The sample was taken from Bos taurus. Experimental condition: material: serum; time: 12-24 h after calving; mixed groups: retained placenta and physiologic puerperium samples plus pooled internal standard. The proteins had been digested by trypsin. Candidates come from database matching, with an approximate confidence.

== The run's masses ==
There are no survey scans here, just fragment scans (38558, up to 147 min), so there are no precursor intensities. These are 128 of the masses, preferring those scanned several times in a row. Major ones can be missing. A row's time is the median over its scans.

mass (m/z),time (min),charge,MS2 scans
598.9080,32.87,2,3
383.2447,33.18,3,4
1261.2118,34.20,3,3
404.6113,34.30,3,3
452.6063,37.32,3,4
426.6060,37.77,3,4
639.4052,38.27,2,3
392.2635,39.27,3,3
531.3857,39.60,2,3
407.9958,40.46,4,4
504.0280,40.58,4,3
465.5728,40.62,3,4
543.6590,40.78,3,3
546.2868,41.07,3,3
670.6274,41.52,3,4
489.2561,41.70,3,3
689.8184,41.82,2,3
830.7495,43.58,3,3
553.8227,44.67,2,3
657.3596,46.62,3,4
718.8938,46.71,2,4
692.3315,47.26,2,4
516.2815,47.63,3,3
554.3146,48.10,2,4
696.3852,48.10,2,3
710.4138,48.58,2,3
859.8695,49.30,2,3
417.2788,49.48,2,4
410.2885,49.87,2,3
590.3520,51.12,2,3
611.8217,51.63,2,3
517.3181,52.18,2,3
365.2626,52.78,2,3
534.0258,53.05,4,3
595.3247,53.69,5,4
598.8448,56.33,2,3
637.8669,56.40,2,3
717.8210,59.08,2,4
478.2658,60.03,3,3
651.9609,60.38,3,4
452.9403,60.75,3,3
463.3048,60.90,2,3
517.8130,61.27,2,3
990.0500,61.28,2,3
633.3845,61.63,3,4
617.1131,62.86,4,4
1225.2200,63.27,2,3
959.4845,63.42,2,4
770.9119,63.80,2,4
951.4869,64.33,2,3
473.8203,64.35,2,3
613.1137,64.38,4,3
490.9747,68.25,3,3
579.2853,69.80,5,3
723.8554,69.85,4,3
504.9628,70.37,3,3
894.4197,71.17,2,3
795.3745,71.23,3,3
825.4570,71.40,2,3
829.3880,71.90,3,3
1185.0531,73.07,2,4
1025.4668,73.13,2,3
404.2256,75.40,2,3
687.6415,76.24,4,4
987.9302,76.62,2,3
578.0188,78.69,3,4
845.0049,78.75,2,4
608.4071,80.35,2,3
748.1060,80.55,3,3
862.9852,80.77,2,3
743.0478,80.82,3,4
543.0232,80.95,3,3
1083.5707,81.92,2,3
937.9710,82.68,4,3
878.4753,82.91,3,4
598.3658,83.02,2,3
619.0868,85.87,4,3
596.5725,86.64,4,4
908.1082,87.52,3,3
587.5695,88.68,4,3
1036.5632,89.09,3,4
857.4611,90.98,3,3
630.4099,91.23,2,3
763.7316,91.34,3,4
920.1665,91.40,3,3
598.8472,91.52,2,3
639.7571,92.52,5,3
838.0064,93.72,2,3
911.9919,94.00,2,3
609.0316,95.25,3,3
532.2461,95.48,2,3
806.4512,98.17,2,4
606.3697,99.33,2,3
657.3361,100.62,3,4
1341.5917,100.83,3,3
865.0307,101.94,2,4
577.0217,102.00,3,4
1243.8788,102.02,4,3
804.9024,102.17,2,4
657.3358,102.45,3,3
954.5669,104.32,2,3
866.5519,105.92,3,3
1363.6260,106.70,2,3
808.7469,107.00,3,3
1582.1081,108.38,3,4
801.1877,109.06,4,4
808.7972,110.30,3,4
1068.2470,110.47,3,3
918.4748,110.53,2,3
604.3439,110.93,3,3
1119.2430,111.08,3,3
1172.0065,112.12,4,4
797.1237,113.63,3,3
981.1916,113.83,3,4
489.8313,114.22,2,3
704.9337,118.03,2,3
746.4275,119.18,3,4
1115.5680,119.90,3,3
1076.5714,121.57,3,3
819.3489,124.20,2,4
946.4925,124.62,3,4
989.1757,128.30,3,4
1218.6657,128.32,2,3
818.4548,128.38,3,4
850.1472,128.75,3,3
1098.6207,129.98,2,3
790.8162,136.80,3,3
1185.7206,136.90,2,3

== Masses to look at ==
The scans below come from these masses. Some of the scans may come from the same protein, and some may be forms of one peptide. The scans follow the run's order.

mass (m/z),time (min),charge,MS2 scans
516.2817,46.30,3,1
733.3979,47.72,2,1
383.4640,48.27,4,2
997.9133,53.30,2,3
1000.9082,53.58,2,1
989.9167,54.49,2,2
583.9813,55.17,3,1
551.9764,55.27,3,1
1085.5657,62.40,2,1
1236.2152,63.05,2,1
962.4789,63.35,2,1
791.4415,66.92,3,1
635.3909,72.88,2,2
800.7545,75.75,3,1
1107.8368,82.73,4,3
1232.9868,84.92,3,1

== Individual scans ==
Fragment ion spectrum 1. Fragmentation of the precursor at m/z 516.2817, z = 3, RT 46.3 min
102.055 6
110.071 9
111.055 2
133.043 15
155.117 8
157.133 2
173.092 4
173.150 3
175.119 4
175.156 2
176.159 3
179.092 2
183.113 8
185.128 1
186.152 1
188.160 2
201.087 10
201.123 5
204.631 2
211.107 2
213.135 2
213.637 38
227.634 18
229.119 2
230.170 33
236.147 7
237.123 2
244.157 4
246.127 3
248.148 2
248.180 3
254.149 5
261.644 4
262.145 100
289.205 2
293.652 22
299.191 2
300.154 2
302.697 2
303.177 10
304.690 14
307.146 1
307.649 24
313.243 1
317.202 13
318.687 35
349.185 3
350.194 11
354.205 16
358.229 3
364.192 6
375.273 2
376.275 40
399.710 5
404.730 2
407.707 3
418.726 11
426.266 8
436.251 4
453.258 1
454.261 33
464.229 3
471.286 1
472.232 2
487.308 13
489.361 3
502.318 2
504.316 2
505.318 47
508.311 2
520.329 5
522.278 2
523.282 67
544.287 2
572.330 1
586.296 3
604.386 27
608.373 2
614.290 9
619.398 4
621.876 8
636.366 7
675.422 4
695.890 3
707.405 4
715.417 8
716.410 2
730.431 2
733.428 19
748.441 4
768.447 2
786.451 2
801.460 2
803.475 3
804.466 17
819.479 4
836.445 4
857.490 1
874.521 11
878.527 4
Annotated peaks: -
Leading candidate: unassigned

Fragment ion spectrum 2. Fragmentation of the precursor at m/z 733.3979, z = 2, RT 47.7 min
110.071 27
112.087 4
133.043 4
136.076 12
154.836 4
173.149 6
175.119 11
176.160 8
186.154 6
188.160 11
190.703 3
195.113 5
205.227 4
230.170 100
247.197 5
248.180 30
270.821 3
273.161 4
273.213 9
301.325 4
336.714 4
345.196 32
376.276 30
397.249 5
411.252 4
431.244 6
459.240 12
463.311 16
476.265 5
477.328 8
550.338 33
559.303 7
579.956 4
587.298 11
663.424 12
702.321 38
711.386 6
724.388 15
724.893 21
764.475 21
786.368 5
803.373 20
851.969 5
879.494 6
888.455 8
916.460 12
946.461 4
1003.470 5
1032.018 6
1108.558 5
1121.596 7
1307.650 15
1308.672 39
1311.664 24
Annotated peaks: 376.276 is y(1), 463.311 is y(2), 550.338 is y(3), 663.424 is y(4), 764.475 is y(5), 879.494 is y(6), 1121.596 is y(8), 345.196 is b(1), 459.240 is b(2), 587.298 is b(3), 702.321 is b(4), 803.373 is b(5), 916.460 is b(6), 431.244 is a(2), 559.303 is a(3), 724.388 is parent-H2O(2+), 724.893 is parent-NH3(2+), 230.170 is cleaved tag
Leading candidate: [+229.1629]-DNQDTISSK[+229.1629]
Posterior probability: 0.99

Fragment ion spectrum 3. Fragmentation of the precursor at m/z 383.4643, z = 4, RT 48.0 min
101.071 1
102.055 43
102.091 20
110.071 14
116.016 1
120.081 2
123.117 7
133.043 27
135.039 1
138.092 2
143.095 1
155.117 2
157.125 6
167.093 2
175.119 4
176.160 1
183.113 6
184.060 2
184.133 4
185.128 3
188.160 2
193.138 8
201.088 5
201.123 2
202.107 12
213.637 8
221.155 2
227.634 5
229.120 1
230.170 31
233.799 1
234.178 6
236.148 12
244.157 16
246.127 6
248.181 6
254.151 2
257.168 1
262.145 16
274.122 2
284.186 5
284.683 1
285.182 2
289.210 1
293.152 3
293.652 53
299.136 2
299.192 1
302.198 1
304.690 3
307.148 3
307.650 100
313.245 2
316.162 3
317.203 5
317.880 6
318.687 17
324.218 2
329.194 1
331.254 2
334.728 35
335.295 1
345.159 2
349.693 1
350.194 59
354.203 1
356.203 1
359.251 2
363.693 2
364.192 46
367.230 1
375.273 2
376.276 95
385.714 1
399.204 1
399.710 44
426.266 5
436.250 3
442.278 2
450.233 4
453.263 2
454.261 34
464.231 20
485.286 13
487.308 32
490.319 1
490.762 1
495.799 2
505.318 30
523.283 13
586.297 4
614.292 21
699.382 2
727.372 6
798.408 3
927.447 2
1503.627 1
Annotated peaks: 376.276 is y(1), 505.318 is y(2), 317.203 is b(1), 454.261 is b(2), 227.634 is b(2)(2+), 614.292 is b(3), 307.650 is b(3)(2+), 727.372 is b(4), 364.192 is b(4)(2+), 798.408 is b(5), 399.710 is b(5)(2+), 927.447 is b(6), 464.231 is b(6)(2+), 359.251 is y(1)-NH3, 487.308 is y(2)-H2O, 244.157 is y(2)-H2O(2+), 436.250 is b(2)-H2O, 289.210 is a(1), 426.266 is a(2), 586.297 is a(3), 699.382 is a(4), 185.128 is internal-IA, 201.088 is internal-AE, 201.123 is internal-EV-CO, 229.120 is internal-EV, 246.127 is internal-C[+57.0215]I-CO, 274.122 is internal-C[+57.0215]I, 345.159 is internal-C[+57.0215]IA, 102.055 is immonium E, 110.071 is immonium H, 133.043 is immonium C(cam), 230.170 is cleaved tag
Leading candidate: [+229.1629]-SHC[+57.0215]IAEVEK[+229.1629]
Posterior probability: 0.99

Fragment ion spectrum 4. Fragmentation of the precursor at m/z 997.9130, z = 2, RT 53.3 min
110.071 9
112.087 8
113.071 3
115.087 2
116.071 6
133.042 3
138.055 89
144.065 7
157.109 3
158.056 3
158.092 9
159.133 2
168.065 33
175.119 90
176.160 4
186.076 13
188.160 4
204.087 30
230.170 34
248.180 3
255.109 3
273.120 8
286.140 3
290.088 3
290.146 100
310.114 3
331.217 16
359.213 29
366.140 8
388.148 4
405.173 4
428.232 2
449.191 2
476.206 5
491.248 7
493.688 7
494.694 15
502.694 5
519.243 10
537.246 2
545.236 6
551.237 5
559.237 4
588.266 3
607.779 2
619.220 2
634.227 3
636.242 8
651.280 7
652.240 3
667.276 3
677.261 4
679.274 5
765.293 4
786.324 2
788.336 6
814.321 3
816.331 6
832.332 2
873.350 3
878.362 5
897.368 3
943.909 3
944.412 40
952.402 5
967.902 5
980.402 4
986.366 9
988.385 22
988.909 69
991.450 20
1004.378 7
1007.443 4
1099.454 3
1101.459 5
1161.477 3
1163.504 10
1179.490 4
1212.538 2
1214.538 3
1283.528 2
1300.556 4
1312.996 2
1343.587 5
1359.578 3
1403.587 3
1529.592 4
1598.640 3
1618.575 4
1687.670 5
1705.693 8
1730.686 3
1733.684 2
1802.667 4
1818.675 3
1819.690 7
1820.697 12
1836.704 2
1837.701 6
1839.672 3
Annotated peaks: -
Leading candidate: unassigned

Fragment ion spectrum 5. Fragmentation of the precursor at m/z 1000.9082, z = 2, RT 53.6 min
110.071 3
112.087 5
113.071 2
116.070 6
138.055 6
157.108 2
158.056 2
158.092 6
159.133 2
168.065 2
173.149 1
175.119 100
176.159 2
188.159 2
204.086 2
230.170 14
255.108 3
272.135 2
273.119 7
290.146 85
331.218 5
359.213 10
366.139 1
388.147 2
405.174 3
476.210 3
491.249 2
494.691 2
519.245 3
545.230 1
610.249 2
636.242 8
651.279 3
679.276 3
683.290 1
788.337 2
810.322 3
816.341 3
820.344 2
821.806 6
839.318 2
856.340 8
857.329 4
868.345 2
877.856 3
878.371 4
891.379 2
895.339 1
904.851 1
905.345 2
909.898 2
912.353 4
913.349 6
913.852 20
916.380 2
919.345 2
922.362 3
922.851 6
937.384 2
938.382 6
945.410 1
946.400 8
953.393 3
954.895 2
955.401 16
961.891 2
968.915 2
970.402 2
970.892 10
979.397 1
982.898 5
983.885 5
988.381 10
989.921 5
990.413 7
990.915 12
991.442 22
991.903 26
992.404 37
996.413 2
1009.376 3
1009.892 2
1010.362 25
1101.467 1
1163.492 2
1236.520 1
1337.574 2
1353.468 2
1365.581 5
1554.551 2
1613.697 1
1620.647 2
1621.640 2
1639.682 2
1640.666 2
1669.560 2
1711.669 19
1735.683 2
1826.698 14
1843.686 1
Annotated peaks: 175.119 is y(1), 290.146 is y(2), 405.174 is y(3), 476.210 is y(4), 636.242 is y(5), 878.371 is y(7), 991.442 is y(8), 821.806 is y(13)(2+), 359.213 is b(1), 519.245 is b(2), 679.276 is b(3), 816.341 is b(4), 1010.362 is b(6), 1365.581 is b(9), 683.290 is b(9)(2+), 1711.669 is b(12), 856.340 is b(12)(2+), 1826.698 is b(13), 913.852 is b(13)(2+), 157.108 is y(1)-H2O, 158.092 is y(1)-NH3, 272.135 is y(2)-H2O, 273.119 is y(2)-NH3, 388.147 is y(3)-NH3, 904.851 is b(13)-H2O(2+), 331.218 is a(1), 491.249 is a(2), 651.279 is a(3), 788.337 is a(4), 1337.574 is a(9), 991.903 is parent-H2O(2+), 992.404 is parent-NH3(2+), 110.071 is immonium H, 112.087 is immonium R-NH3, 230.170 is cleaved tag
Leading candidate: [+229.1629]-EC[+57.0215]C[+57.0215]HGDLLEC[+57.0215]ADDR, carrying a sodium ion in place of a proton (+21.982 Da) at an undetermined site
Posterior probability: 0.90

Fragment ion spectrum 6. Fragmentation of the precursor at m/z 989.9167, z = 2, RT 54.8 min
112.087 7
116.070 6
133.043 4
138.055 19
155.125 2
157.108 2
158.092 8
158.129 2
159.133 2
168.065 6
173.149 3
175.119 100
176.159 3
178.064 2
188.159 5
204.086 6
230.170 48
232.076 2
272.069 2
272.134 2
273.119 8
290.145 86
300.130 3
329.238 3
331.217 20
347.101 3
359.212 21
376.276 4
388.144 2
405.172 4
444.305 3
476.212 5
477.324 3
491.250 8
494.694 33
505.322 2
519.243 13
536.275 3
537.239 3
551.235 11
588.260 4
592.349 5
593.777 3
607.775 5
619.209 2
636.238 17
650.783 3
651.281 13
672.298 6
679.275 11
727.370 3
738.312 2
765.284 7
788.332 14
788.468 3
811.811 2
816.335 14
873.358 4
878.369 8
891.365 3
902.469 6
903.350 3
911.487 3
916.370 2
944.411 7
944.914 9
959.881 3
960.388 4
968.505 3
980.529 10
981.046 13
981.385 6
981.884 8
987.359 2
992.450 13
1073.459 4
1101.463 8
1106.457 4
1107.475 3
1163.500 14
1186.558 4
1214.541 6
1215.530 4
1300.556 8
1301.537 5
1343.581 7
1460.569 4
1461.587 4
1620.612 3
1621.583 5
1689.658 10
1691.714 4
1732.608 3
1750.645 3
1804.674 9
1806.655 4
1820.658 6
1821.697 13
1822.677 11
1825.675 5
Against scan 5, the neutral mass is about 21.98 Da lighter. Recurring here: scan 5's b(3), b(4), y(1), y(2), y(3), y(4), y(5) and y(7). Moved by the same mass, divided by the ion's charge: that scan's b(9) to 1343.581, b(9)(2+) to 672.298, b(12) to 1689.658.
Annotated peaks: 175.119 is y(1), 290.145 is y(2), 405.172 is y(3), 476.212 is y(4), 636.238 is y(5), 765.284 is y(6), 878.369 is y(7), 1106.457 is y(9), 1163.500 is y(10), 1300.556 is y(11), 650.783 is y(11)(2+), 1460.569 is y(12), 1620.612 is y(13), 359.212 is b(1), 519.243 is b(2), 679.275 is b(3), 816.335 is b(4), 873.358 is b(5), 1101.463 is b(7), 551.235 is b(7)(2+), 1214.541 is b(8), 607.775 is b(8)(2+), 1343.581 is b(9), 672.298 is b(9)(2+), 1689.658 is b(12), 157.108 is y(1)-H2O, 158.092 is y(1)-NH3, 272.134 is y(2)-H2O, 273.119 is y(2)-NH3, 388.144 is y(3)-NH3, 619.209 is y(5)-NH3, 331.217 is a(1), 491.250 is a(2), 651.281 is a(3), 788.332 is a(4), 1186.558 is a(8), 981.385 is parent-NH3(2+), 232.076 is internal-C[+57.0215]A, 347.101 is internal-C[+57.0215]AD, 112.087 is immonium R-NH3, 133.043 is immonium C(cam), 230.170 is cleaved tag, 981.884 is parent-NH3(2+) isotope
Leading candidate: [+229.1629]-EC[+57.0215]C[+57.0215]HGDLLEC[+57.0215]ADDR
Posterior probability: 0.99

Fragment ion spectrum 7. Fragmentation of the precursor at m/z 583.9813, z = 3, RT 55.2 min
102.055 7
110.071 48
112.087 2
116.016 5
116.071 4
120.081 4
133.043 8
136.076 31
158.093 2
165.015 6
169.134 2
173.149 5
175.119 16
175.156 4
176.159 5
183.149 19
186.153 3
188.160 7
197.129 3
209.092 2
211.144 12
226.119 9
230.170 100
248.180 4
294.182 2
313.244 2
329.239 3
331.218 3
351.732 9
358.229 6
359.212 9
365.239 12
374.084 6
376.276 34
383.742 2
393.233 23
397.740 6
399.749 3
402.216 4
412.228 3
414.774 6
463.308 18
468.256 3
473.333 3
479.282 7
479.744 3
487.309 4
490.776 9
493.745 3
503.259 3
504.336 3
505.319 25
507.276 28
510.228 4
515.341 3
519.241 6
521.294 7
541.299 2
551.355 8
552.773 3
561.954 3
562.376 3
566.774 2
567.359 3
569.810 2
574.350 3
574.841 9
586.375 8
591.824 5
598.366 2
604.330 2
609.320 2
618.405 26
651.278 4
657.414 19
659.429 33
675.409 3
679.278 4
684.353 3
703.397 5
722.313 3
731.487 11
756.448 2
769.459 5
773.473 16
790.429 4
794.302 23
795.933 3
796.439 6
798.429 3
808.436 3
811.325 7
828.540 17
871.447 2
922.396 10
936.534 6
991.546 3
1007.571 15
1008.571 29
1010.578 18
Annotated peaks: 376.276 is y(1), 505.319 is y(2), 618.405 is y(3), 731.487 is y(4), 828.540 is y(5), 414.774 is y(5)(2+), 922.396 is b(5), 510.228 is b(6)(2+), 566.774 is b(7)(2+), 487.309 is y(2)-H2O, 102.055 is a(1), 133.043 is immonium C(cam), 230.170 is cleaved tag
Leading candidate: EC[+57.0215]C[+57.0215]DK[+229.1629]PLLEK[+229.1629]
Posterior probability: 0.99

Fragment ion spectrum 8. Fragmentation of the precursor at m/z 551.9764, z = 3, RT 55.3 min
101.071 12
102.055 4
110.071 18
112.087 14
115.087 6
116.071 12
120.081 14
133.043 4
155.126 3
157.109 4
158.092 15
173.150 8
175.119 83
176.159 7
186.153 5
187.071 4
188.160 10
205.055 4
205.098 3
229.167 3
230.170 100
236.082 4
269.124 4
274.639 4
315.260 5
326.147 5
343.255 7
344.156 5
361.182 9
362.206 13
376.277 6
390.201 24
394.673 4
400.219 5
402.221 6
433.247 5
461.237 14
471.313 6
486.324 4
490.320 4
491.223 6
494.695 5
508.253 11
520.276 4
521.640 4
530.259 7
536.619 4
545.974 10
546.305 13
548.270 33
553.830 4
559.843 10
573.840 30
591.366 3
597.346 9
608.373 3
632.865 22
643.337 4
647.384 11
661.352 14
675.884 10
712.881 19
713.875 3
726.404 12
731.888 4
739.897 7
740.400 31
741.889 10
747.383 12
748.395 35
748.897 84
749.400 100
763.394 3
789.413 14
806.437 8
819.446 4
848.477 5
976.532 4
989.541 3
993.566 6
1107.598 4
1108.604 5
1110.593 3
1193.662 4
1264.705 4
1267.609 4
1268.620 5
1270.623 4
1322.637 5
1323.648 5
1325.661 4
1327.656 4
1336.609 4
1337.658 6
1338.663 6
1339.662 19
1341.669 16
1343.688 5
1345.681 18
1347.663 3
Annotated peaks: 175.119 is y(1), 361.182 is y(3), 508.253 is y(4), 993.566 is y(6), 553.830 is y(7)(2+), 597.346 is y(8)(2+), 1264.705 is y(9), 632.865 is y(9)(2+), 390.201 is b(1), 461.237 is b(2), 548.270 is b(3), 661.352 is b(4), 789.413 is b(5), 573.840 is b(6)(2+), 647.384 is b(7)(2+), 675.884 is b(8)(2+), 740.400 is b(9)(2+), 157.109 is y(1)-H2O, 158.092 is y(1)-NH3, 344.156 is y(3)-NH3, 491.223 is y(4)-NH3, 848.477 is y(5)-NH3, 976.532 is y(6)-NH3, 530.259 is b(3)-H2O, 643.337 is b(4)-H2O, 731.888 is b(9)-NH3(2+), 362.206 is a(1), 433.247 is a(2), 520.276 is a(3), 545.974 is parent-H2O(3+), 546.305 is parent-NH3(3+), 400.219 is internal-ASIQ, 101.071 is immonium Q, 102.055 is immonium E, 112.087 is immonium R-NH3, 120.081 is immonium F, 133.043 is immonium C(cam), 230.170 is cleaved tag
Leading candidate: [+229.1629]-C[+57.0215]ASIQK[+229.1629]FGER
Posterior probability: 0.50
Next best: [+229.1629]-C[+57.0215]ASLQK[+229.1629]FGER (0.50)
The sequence fits with Ile and with Leu.

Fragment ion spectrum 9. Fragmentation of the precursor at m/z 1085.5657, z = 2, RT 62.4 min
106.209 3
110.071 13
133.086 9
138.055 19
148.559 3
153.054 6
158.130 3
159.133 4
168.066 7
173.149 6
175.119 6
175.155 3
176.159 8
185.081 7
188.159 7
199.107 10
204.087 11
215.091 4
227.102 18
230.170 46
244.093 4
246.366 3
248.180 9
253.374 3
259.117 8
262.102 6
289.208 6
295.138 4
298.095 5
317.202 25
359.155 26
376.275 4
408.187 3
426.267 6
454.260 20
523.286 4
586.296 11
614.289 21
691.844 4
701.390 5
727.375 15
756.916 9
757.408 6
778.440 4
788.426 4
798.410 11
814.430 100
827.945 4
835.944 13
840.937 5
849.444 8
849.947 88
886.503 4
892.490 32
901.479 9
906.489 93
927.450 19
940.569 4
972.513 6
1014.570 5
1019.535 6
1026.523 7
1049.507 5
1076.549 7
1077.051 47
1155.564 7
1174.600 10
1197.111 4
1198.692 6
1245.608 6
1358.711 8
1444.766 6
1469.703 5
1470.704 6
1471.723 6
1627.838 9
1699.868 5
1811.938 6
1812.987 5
Against scan 3, this peptide measures about 639.29 Da heavier. Shared peaks include scan 3's b(1), b(2), b(3), b(4), b(5) and b(6).
Annotated peaks: 262.102 is y(2), 359.155 is y(3), 317.202 is b(1), 454.260 is b(2), 614.289 is b(3), 727.375 is b(4), 798.410 is b(5), 927.450 is b(6), 1026.523 is b(7), 1155.564 is b(8), 756.916 is b(9)(2+), 1627.838 is b(10), 814.430 is b(10)(2+), 849.947 is b(11)(2+), 906.489 is b(12)(2+), 1019.535 is b(14)(2+), 244.093 is y(2)-H2O, 840.937 is b(11)-H2O(2+), 289.208 is a(1), 426.267 is a(2), 586.296 is a(3), 1076.549 is parent-H2O(2+), 1077.051 is parent-NH3(2+), 199.107 is internal-PE-CO, 227.102 is internal-PE, 298.095 is internal-HC[+57.0215], 110.071 is immonium H, 230.170 is cleaved tag
Leading candidate: [+229.1629]-SHC[+57.0215]IAEVEK[+229.1629]DAIPEN
Posterior probability: 0.99

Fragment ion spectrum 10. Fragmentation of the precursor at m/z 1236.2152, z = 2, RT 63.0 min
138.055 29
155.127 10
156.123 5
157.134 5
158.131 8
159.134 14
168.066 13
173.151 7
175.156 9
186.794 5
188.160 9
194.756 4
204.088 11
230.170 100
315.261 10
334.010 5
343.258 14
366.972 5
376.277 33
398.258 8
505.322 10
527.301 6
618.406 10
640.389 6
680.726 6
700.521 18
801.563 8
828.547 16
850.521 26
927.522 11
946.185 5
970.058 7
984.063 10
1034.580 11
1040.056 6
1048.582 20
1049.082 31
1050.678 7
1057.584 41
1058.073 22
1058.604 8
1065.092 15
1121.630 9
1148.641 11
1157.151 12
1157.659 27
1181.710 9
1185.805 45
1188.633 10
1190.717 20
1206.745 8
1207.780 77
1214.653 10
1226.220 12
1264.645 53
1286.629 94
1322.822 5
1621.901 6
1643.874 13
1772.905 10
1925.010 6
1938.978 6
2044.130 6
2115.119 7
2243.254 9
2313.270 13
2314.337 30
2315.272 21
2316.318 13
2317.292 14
Relative to scan 7, this peptide measures about 721.49 Da heavier. Shared peaks include that scan's y(1), y(2), y(3) and y(5). Moved by the same mass, divided by the ion's charge: that scan's b(5) to 1643.874 (b(7) here), b(7)(2+) to 927.522 (b(9)(2+) here).
Annotated peaks: 376.277 is y(1), 505.322 is y(2), 618.406 is y(3), 828.547 is y(5), 1185.805 is y(6), 1322.822 is y(7), 1065.092 is y(11)(2+), 343.258 is b(1), 700.521 is b(2), 1286.629 is b(6), 1643.874 is b(7), 927.522 is b(9)(2+), 984.063 is b(10)(2+), 1048.582 is b(11)(2+), 1040.056 is b(11)-NH3(2+), 315.261 is a(1), 801.563 is a(3), 230.170 is cleaved tag, 1049.082 is b(11)(2+) isotope
Leading candidate: [+229.1629]-LK[+229.1629]EC[+57.0215]C[+57.0215]DK[+229.1629]PLLEK[+229.1629] + a sodium ion in place of a proton (+21.982 Da) (site open)
Posterior probability: 0.90

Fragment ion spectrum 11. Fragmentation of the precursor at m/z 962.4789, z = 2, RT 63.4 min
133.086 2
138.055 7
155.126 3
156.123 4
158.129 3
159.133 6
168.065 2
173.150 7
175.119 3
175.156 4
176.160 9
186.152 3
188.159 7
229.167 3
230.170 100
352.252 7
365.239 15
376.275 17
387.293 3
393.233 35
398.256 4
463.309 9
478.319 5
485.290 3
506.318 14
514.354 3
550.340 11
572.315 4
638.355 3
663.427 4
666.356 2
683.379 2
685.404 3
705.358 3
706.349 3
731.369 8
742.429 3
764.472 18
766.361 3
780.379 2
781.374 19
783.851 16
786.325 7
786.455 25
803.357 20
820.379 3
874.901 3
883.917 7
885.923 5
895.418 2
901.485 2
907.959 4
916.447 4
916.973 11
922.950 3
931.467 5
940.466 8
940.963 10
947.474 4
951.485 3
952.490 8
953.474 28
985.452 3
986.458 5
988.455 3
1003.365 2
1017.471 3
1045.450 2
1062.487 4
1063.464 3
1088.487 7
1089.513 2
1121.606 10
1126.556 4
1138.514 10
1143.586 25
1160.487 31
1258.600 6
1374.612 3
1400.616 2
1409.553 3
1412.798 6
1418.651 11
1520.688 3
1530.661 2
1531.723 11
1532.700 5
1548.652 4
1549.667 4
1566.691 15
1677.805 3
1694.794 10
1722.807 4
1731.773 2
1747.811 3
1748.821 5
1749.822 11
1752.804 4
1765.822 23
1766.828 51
Relative to scan 2, the neutral mass is about 458.16 Da heavier. Shared peaks include scan 2's y(1), y(2), y(3), y(4), y(5) and y(8). Shifted by that mass: that scan's b(1) to 803.357 (b(4) here), b(3) to 1045.450 (b(6) here), b(4) to 1160.487 (b(7) here), b(6) to 1374.612 (b(9) here).
Annotated peaks: 376.275 is y(1), 463.309 is y(2), 550.340 is y(3), 663.427 is y(4), 764.472 is y(5), 1121.606 is y(8), 1258.600 is y(9), 1418.651 is y(10), 1531.723 is y(11), 766.361 is y(11)(2+), 393.233 is b(1), 506.318 is b(2), 666.356 is b(3), 803.357 is b(4), 1045.450 is b(6), 1160.487 is b(7), 1374.612 is b(9), 1400.616 is y(10)-H2O, 1530.661 is b(11)-H2O, 365.239 is a(1), 478.319 is a(2), 638.355 is a(3), 1017.471 is a(6), 953.474 is parent-H2O(2+), 230.170 is cleaved tag
Leading candidate: [+229.1629]-YIC[+57.0215]DNQDTISSK[+229.1629], carrying a sodium ion in place of a proton (+21.982 Da) at an undetermined site
Posterior probability: 0.90

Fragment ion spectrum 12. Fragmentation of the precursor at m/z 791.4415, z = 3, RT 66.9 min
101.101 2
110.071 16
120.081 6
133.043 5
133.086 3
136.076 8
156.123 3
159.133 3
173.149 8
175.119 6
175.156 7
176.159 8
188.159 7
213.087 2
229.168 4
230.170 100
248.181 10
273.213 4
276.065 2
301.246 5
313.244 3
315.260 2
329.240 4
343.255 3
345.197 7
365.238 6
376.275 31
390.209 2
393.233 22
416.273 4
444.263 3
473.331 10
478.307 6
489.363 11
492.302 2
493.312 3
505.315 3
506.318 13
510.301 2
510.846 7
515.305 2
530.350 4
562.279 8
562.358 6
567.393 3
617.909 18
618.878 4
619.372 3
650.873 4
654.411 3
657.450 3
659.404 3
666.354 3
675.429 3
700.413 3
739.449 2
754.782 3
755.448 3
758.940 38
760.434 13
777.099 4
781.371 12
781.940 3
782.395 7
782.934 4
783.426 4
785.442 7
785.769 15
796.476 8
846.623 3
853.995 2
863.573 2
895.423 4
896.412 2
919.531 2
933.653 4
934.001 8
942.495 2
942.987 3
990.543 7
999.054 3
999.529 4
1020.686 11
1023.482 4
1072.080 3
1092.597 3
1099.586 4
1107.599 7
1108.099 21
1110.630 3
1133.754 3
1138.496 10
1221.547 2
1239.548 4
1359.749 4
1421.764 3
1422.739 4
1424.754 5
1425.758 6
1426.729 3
Relative to scan 11, the neutral mass is about 448.36 Da heavier. Recurring here: that scan's b(1), b(2), b(3) and y(1). Shifted by that mass, divided by the ion's charge: scan 11's y(11)(2+) to 990.543 (y(13)(2+) here).
Annotated peaks: 376.275 is y(1), 489.363 is y(2), 846.623 is y(3), 933.653 is y(4), 1020.686 is y(5), 510.846 is y(5)(2+), 1133.754 is y(6), 567.393 is y(6)(2+), 617.909 is y(7)(2+), 675.429 is y(8)(2+), 739.449 is y(9)(2+), 796.476 is y(10)(2+), 853.995 is y(11)(2+), 934.001 is y(12)(2+), 990.543 is y(13)(2+), 393.233 is b(1), 506.318 is b(2), 666.354 is b(3), 781.371 is b(4), 895.423 is b(5), 1023.482 is b(6), 1138.496 is b(7), 1239.548 is b(8), 942.495 is b(12)(2+), 1221.547 is b(8)-H2O, 365.238 is a(1), 785.442 is parent-H2O(3+), 785.769 is parent-NH3(3+), 133.043 is immonium C(cam), 136.076 is immonium Y, 230.170 is cleaved tag
Leading candidate: [+229.1629]-YIC[+57.0215]DNQDTISSK[+229.1629]LK[+229.1629]
Posterior probability: 0.99

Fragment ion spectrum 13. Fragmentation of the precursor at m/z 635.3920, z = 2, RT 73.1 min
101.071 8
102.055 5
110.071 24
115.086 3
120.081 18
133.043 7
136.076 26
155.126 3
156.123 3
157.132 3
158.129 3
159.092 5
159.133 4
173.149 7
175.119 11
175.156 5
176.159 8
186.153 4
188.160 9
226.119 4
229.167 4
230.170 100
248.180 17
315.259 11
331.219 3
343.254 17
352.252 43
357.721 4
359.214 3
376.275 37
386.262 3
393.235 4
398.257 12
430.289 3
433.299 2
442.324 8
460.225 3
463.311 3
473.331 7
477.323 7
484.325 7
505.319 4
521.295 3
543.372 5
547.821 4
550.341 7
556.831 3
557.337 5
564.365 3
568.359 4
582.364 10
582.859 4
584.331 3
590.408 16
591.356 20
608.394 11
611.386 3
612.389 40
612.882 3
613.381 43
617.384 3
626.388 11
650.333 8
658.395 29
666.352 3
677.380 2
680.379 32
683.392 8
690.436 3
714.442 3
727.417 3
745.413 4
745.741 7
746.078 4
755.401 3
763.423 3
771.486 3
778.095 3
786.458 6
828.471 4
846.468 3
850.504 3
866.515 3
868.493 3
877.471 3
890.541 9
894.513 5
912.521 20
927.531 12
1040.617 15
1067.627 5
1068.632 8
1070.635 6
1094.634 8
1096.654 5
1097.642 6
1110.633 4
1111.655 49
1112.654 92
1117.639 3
Annotated peaks: 376.275 is y(1), 477.323 is y(2), 590.408 is y(3), 727.417 is y(4), 828.471 is y(5), 927.531 is y(6), 343.254 is b(1), 442.324 is b(2), 543.372 is b(3), 680.379 is b(4), 894.513 is b(6), 315.259 is a(1), 866.515 is a(6), 626.388 is parent-H2O(2+), 230.170 is cleaved tag
Leading candidate: [+229.1629]-LVTDLTK[+229.1629] + a sodium ion in place of a proton (+21.982 Da) (site open)
Posterior probability: 0.90

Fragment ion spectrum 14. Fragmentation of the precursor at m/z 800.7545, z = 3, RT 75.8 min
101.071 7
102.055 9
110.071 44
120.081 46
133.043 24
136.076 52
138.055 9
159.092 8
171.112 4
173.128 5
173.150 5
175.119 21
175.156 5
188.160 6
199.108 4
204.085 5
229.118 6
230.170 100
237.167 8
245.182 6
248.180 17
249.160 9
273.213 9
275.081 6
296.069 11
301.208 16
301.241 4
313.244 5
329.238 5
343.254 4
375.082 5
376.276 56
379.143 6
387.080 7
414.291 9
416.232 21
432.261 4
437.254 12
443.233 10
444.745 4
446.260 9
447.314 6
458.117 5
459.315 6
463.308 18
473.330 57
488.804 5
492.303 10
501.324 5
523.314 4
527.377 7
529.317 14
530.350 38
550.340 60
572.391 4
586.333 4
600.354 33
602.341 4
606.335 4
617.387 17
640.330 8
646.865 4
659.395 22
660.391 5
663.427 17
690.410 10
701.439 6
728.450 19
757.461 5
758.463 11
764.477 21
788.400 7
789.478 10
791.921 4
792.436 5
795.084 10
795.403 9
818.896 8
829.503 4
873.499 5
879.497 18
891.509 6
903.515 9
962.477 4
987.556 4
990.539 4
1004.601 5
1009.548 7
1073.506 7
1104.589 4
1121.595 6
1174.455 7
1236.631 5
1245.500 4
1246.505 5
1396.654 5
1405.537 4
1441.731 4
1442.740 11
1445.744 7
Against scan 2, this peptide measures about 934.46 Da heavier. The peaks in common include that scan's y(1), y(2), y(3), y(4), y(5), y(6) and y(8).
Annotated peaks: 376.276 is y(1), 463.308 is y(2), 550.340 is y(3), 663.427 is y(4), 764.477 is y(5), 879.497 is y(6), 1121.595 is y(8), 1236.631 is y(9), 1396.654 is y(10), 728.450 is b(5), 891.509 is b(6), 446.260 is b(6)(2+), 1004.601 is b(7), 640.330 is b(9)(2+), 818.896 is b(12)(2+), 990.539 is y(7)-NH3, 873.499 is b(6)-H2O, 437.254 is b(6)-H2O(2+), 795.084 is parent-NH3(3+), 101.071 is immonium Q, 133.043 is immonium C(cam), 136.076 is immonium Y, 230.170 is cleaved tag
Leading candidate: ADLAK[+229.1629]YIC[+57.0215]DNQDTISSK[+229.1629]
Posterior probability: 0.99

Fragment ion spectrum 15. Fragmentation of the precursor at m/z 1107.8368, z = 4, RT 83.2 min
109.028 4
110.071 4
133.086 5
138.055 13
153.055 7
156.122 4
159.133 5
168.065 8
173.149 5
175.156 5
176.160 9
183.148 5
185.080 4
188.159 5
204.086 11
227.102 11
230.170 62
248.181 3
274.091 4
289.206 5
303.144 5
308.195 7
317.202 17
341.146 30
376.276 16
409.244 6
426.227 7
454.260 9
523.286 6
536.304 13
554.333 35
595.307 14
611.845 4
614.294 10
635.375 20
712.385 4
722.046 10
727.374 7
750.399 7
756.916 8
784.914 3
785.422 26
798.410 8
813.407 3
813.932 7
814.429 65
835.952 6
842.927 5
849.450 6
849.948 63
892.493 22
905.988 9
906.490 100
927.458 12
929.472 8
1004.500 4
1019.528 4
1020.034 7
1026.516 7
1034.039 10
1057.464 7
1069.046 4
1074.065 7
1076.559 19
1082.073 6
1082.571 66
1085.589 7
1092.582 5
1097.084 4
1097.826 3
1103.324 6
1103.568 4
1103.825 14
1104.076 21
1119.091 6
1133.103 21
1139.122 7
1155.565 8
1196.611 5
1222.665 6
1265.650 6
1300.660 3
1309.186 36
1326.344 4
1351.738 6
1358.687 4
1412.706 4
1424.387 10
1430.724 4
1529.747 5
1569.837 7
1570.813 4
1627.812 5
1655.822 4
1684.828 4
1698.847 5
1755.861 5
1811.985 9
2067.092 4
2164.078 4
Against scan 9, this peptide measures about 2258.20 Da heavier. The peaks in common include scan 9's b(6), b(7), b(8), b(9)(2+), b(10)(2+), b(11)(2+), b(12)(2+) and b(14)(2+).
Annotated peaks: 376.276 is y(1), 536.304 is y(2), 635.375 is y(3), 750.399 is y(4), 554.333 is y(5)(2+), 1222.665 is y(6), 611.845 is y(6)(2+), 1351.738 is y(7), 1569.837 is y(9), 785.422 is y(9)(2+), 842.927 is y(10)(2+), 2067.092 is y(14), 1034.039 is y(14)(2+), 1082.571 is y(15)(2+), 722.046 is y(15)(3+), 1139.122 is y(16)(2+), 1309.186 is y(19)(2+), 317.202 is b(1), 454.260 is b(2), 614.294 is b(3), 727.374 is b(4), 798.410 is b(5), 927.458 is b(6), 1026.516 is b(7), 1155.565 is b(8), 756.916 is b(9)(2+), 814.429 is b(10)(2+), 849.948 is b(11)(2+), 1811.985 is b(12), 906.490 is b(12)(2+), 1019.528 is b(14)(2+), 1076.559 is b(15)(2+), 1133.103 is b(16)(2+), 1074.065 is y(15)-NH3(2+), 1300.660 is y(19)-NH3(2+), 289.206 is a(1), 1103.324 is parent-H2O(4+), 1103.568 is parent-NH3(4+), 227.102 is internal-PE, 308.195 is internal-LPP, 341.146 is internal-PEN, 409.244 is internal-PPLT, 595.307 is internal-PPLTAD, 110.071 is immonium H, 230.170 is cleaved tag, 1020.034 is b(14)(2+) isotope, 1103.825 is parent-NH3(4+) isotope, 1104.076 is parent-NH3(4+) 2nd isotope
Leading candidate: [+229.1629]-SHC[+57.0215]IAEVEK[+229.1629]DAIPENLPPLTADFAEDK[+229.1629]DVC[+57.0215]K[+229.1629]
Posterior probability: 0.99

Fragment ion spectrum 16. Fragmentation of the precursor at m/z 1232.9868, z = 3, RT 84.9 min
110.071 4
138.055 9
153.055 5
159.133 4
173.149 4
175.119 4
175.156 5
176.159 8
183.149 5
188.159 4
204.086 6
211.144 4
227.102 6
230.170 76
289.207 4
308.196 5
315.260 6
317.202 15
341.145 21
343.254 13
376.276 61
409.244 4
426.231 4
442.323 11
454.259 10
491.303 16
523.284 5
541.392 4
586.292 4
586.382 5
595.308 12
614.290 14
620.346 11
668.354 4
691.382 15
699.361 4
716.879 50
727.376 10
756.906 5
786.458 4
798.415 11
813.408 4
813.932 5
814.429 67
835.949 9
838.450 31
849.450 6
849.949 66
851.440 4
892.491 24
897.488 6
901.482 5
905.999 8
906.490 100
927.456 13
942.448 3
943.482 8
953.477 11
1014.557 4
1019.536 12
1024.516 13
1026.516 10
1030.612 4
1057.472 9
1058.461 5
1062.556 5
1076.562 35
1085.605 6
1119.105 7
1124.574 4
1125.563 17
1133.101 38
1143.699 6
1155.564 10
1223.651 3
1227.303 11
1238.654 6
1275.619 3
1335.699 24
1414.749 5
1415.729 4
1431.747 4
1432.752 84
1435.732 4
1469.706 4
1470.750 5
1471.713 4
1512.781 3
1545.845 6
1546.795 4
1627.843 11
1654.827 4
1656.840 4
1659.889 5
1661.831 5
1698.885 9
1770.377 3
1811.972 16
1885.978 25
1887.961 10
Against scan 15, this peptide measures about 731.38 Da lighter. Recurring here: that scan's b(10)(2+), b(11)(2+), b(12), b(12)(2+), b(14)(2+), b(15)(2+), b(16)(2+) and y(1). Shifted by that mass, divided by the ion's charge: that scan's y(7) to 620.346 (y(3) here), y(9) to 838.450 (y(5) here), y(14) to 1335.699 (y(10) here), y(14)(2+) to 668.354 (y(10)(2+) here), y(15)(2+) to 716.879 (y(11)(2+) here).
Annotated peaks: 376.276 is y(1), 491.303 is y(2), 620.346 is y(3), 691.382 is y(4), 838.450 is y(5), 953.477 is y(6), 1024.516 is y(7), 1125.563 is y(8), 1238.654 is y(9), 1335.699 is y(10), 668.354 is y(10)(2+), 1432.752 is y(11), 716.879 is y(11)(2+), 1545.845 is y(12), 1659.889 is y(13), 1885.978 is y(15), 943.482 is y(15)(2+), 317.202 is b(1), 454.259 is b(2), 614.290 is b(3), 727.376 is b(4), 798.415 is b(5), 927.456 is b(6), 1026.516 is b(7), 1155.564 is b(8), 1627.843 is b(10), 814.429 is b(10)(2+), 1698.885 is b(11), 849.949 is b(11)(2+), 1811.972 is b(12), 906.490 is b(12)(2+), 1019.536 is b(14)(2+), 1076.562 is b(15)(2+), 1133.101 is b(16)(2+), 1414.749 is y(11)-H2O, 1415.729 is y(11)-NH3, 897.488 is b(12)-H2O(2+), 289.207 is a(1), 586.292 is a(3), 1227.303 is parent-NH3(3+), 183.149 is internal-IP-CO, 211.144 is internal-IP, 227.102 is internal-PE, 308.196 is internal-LPP, 341.145 is internal-PEN, 409.244 is internal-PPLT, 595.308 is internal-PPLTAD, 110.071 is immonium H, 230.170 is cleaved tag
Leading candidate: [+229.1629]-SHC[+57.0215]IAEVEK[+229.1629]DAIPENLPPLTADFAEDK[+229.1629]
Posterior probability: 0.99

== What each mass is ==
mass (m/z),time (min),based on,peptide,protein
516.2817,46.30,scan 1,unlabelled,-
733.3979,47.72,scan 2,[+229.1629]-DNQDTISSK[+229.1629],ALB
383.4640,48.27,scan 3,[+229.1629]-SHC[+57.0215]IAEVEK[+229.1629],ALB
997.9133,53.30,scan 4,unlabelled,-
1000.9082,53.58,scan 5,"[+229.1629]-EC[+57.0215]C[+57.0215]HGDLLEC[+57.0215]ADDR plus a sodium ion in place of a proton (+21.982 Da), site not determined",ALB
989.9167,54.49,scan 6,[+229.1629]-EC[+57.0215]C[+57.0215]HGDLLEC[+57.0215]ADDR,ALB
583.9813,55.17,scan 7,EC[+57.0215]C[+57.0215]DK[+229.1629]PLLEK[+229.1629],ALB
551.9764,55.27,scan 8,[+229.1629]-C[+57.0215]ASIQK[+229.1629]FGER (I or L uncertain),ALB
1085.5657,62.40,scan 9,[+229.1629]-SHC[+57.0215]IAEVEK[+229.1629]DAIPEN,ALB
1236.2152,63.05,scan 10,"[+229.1629]-LK[+229.1629]EC[+57.0215]C[+57.0215]DK[+229.1629]PLLEK[+229.1629] and a sodium ion in place of a proton (+21.982 Da), position not fixed by the fragments",ALB
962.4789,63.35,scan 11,"[+229.1629]-YIC[+57.0215]DNQDTISSK[+229.1629], carrying a sodium ion in place of a proton (+21.982 Da) at an undetermined site",ALB
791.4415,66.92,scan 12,[+229.1629]-YIC[+57.0215]DNQDTISSK[+229.1629]LK[+229.1629],ALB
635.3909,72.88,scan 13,"[+229.1629]-LVTDLTK[+229.1629], carrying a sodium ion in place of a proton (+21.982 Da) at an undetermined site",ALB
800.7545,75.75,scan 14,ADLAK[+229.1629]YIC[+57.0215]DNQDTISSK[+229.1629],ALB
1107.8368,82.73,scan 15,[+229.1629]-SHC[+57.0215]IAEVEK[+229.1629]DAIPENLPPLTADFAEDK[+229.1629]DVC[+57.0215]K[+229.1629],ALB
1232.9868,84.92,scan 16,[+229.1629]-SHC[+57.0215]IAEVEK[+229.1629]DAIPENLPPLTADFAEDK[+229.1629],ALB

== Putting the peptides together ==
- Scans 2, 3, 5, 6, 7, 8, 9, 10, 11, 12, 13, 14, 15 and 16: 13 peptides of Albumin (ALB, P02769). These scans cover residues 223-232, 257-263 and 267-340 of its 607 residues.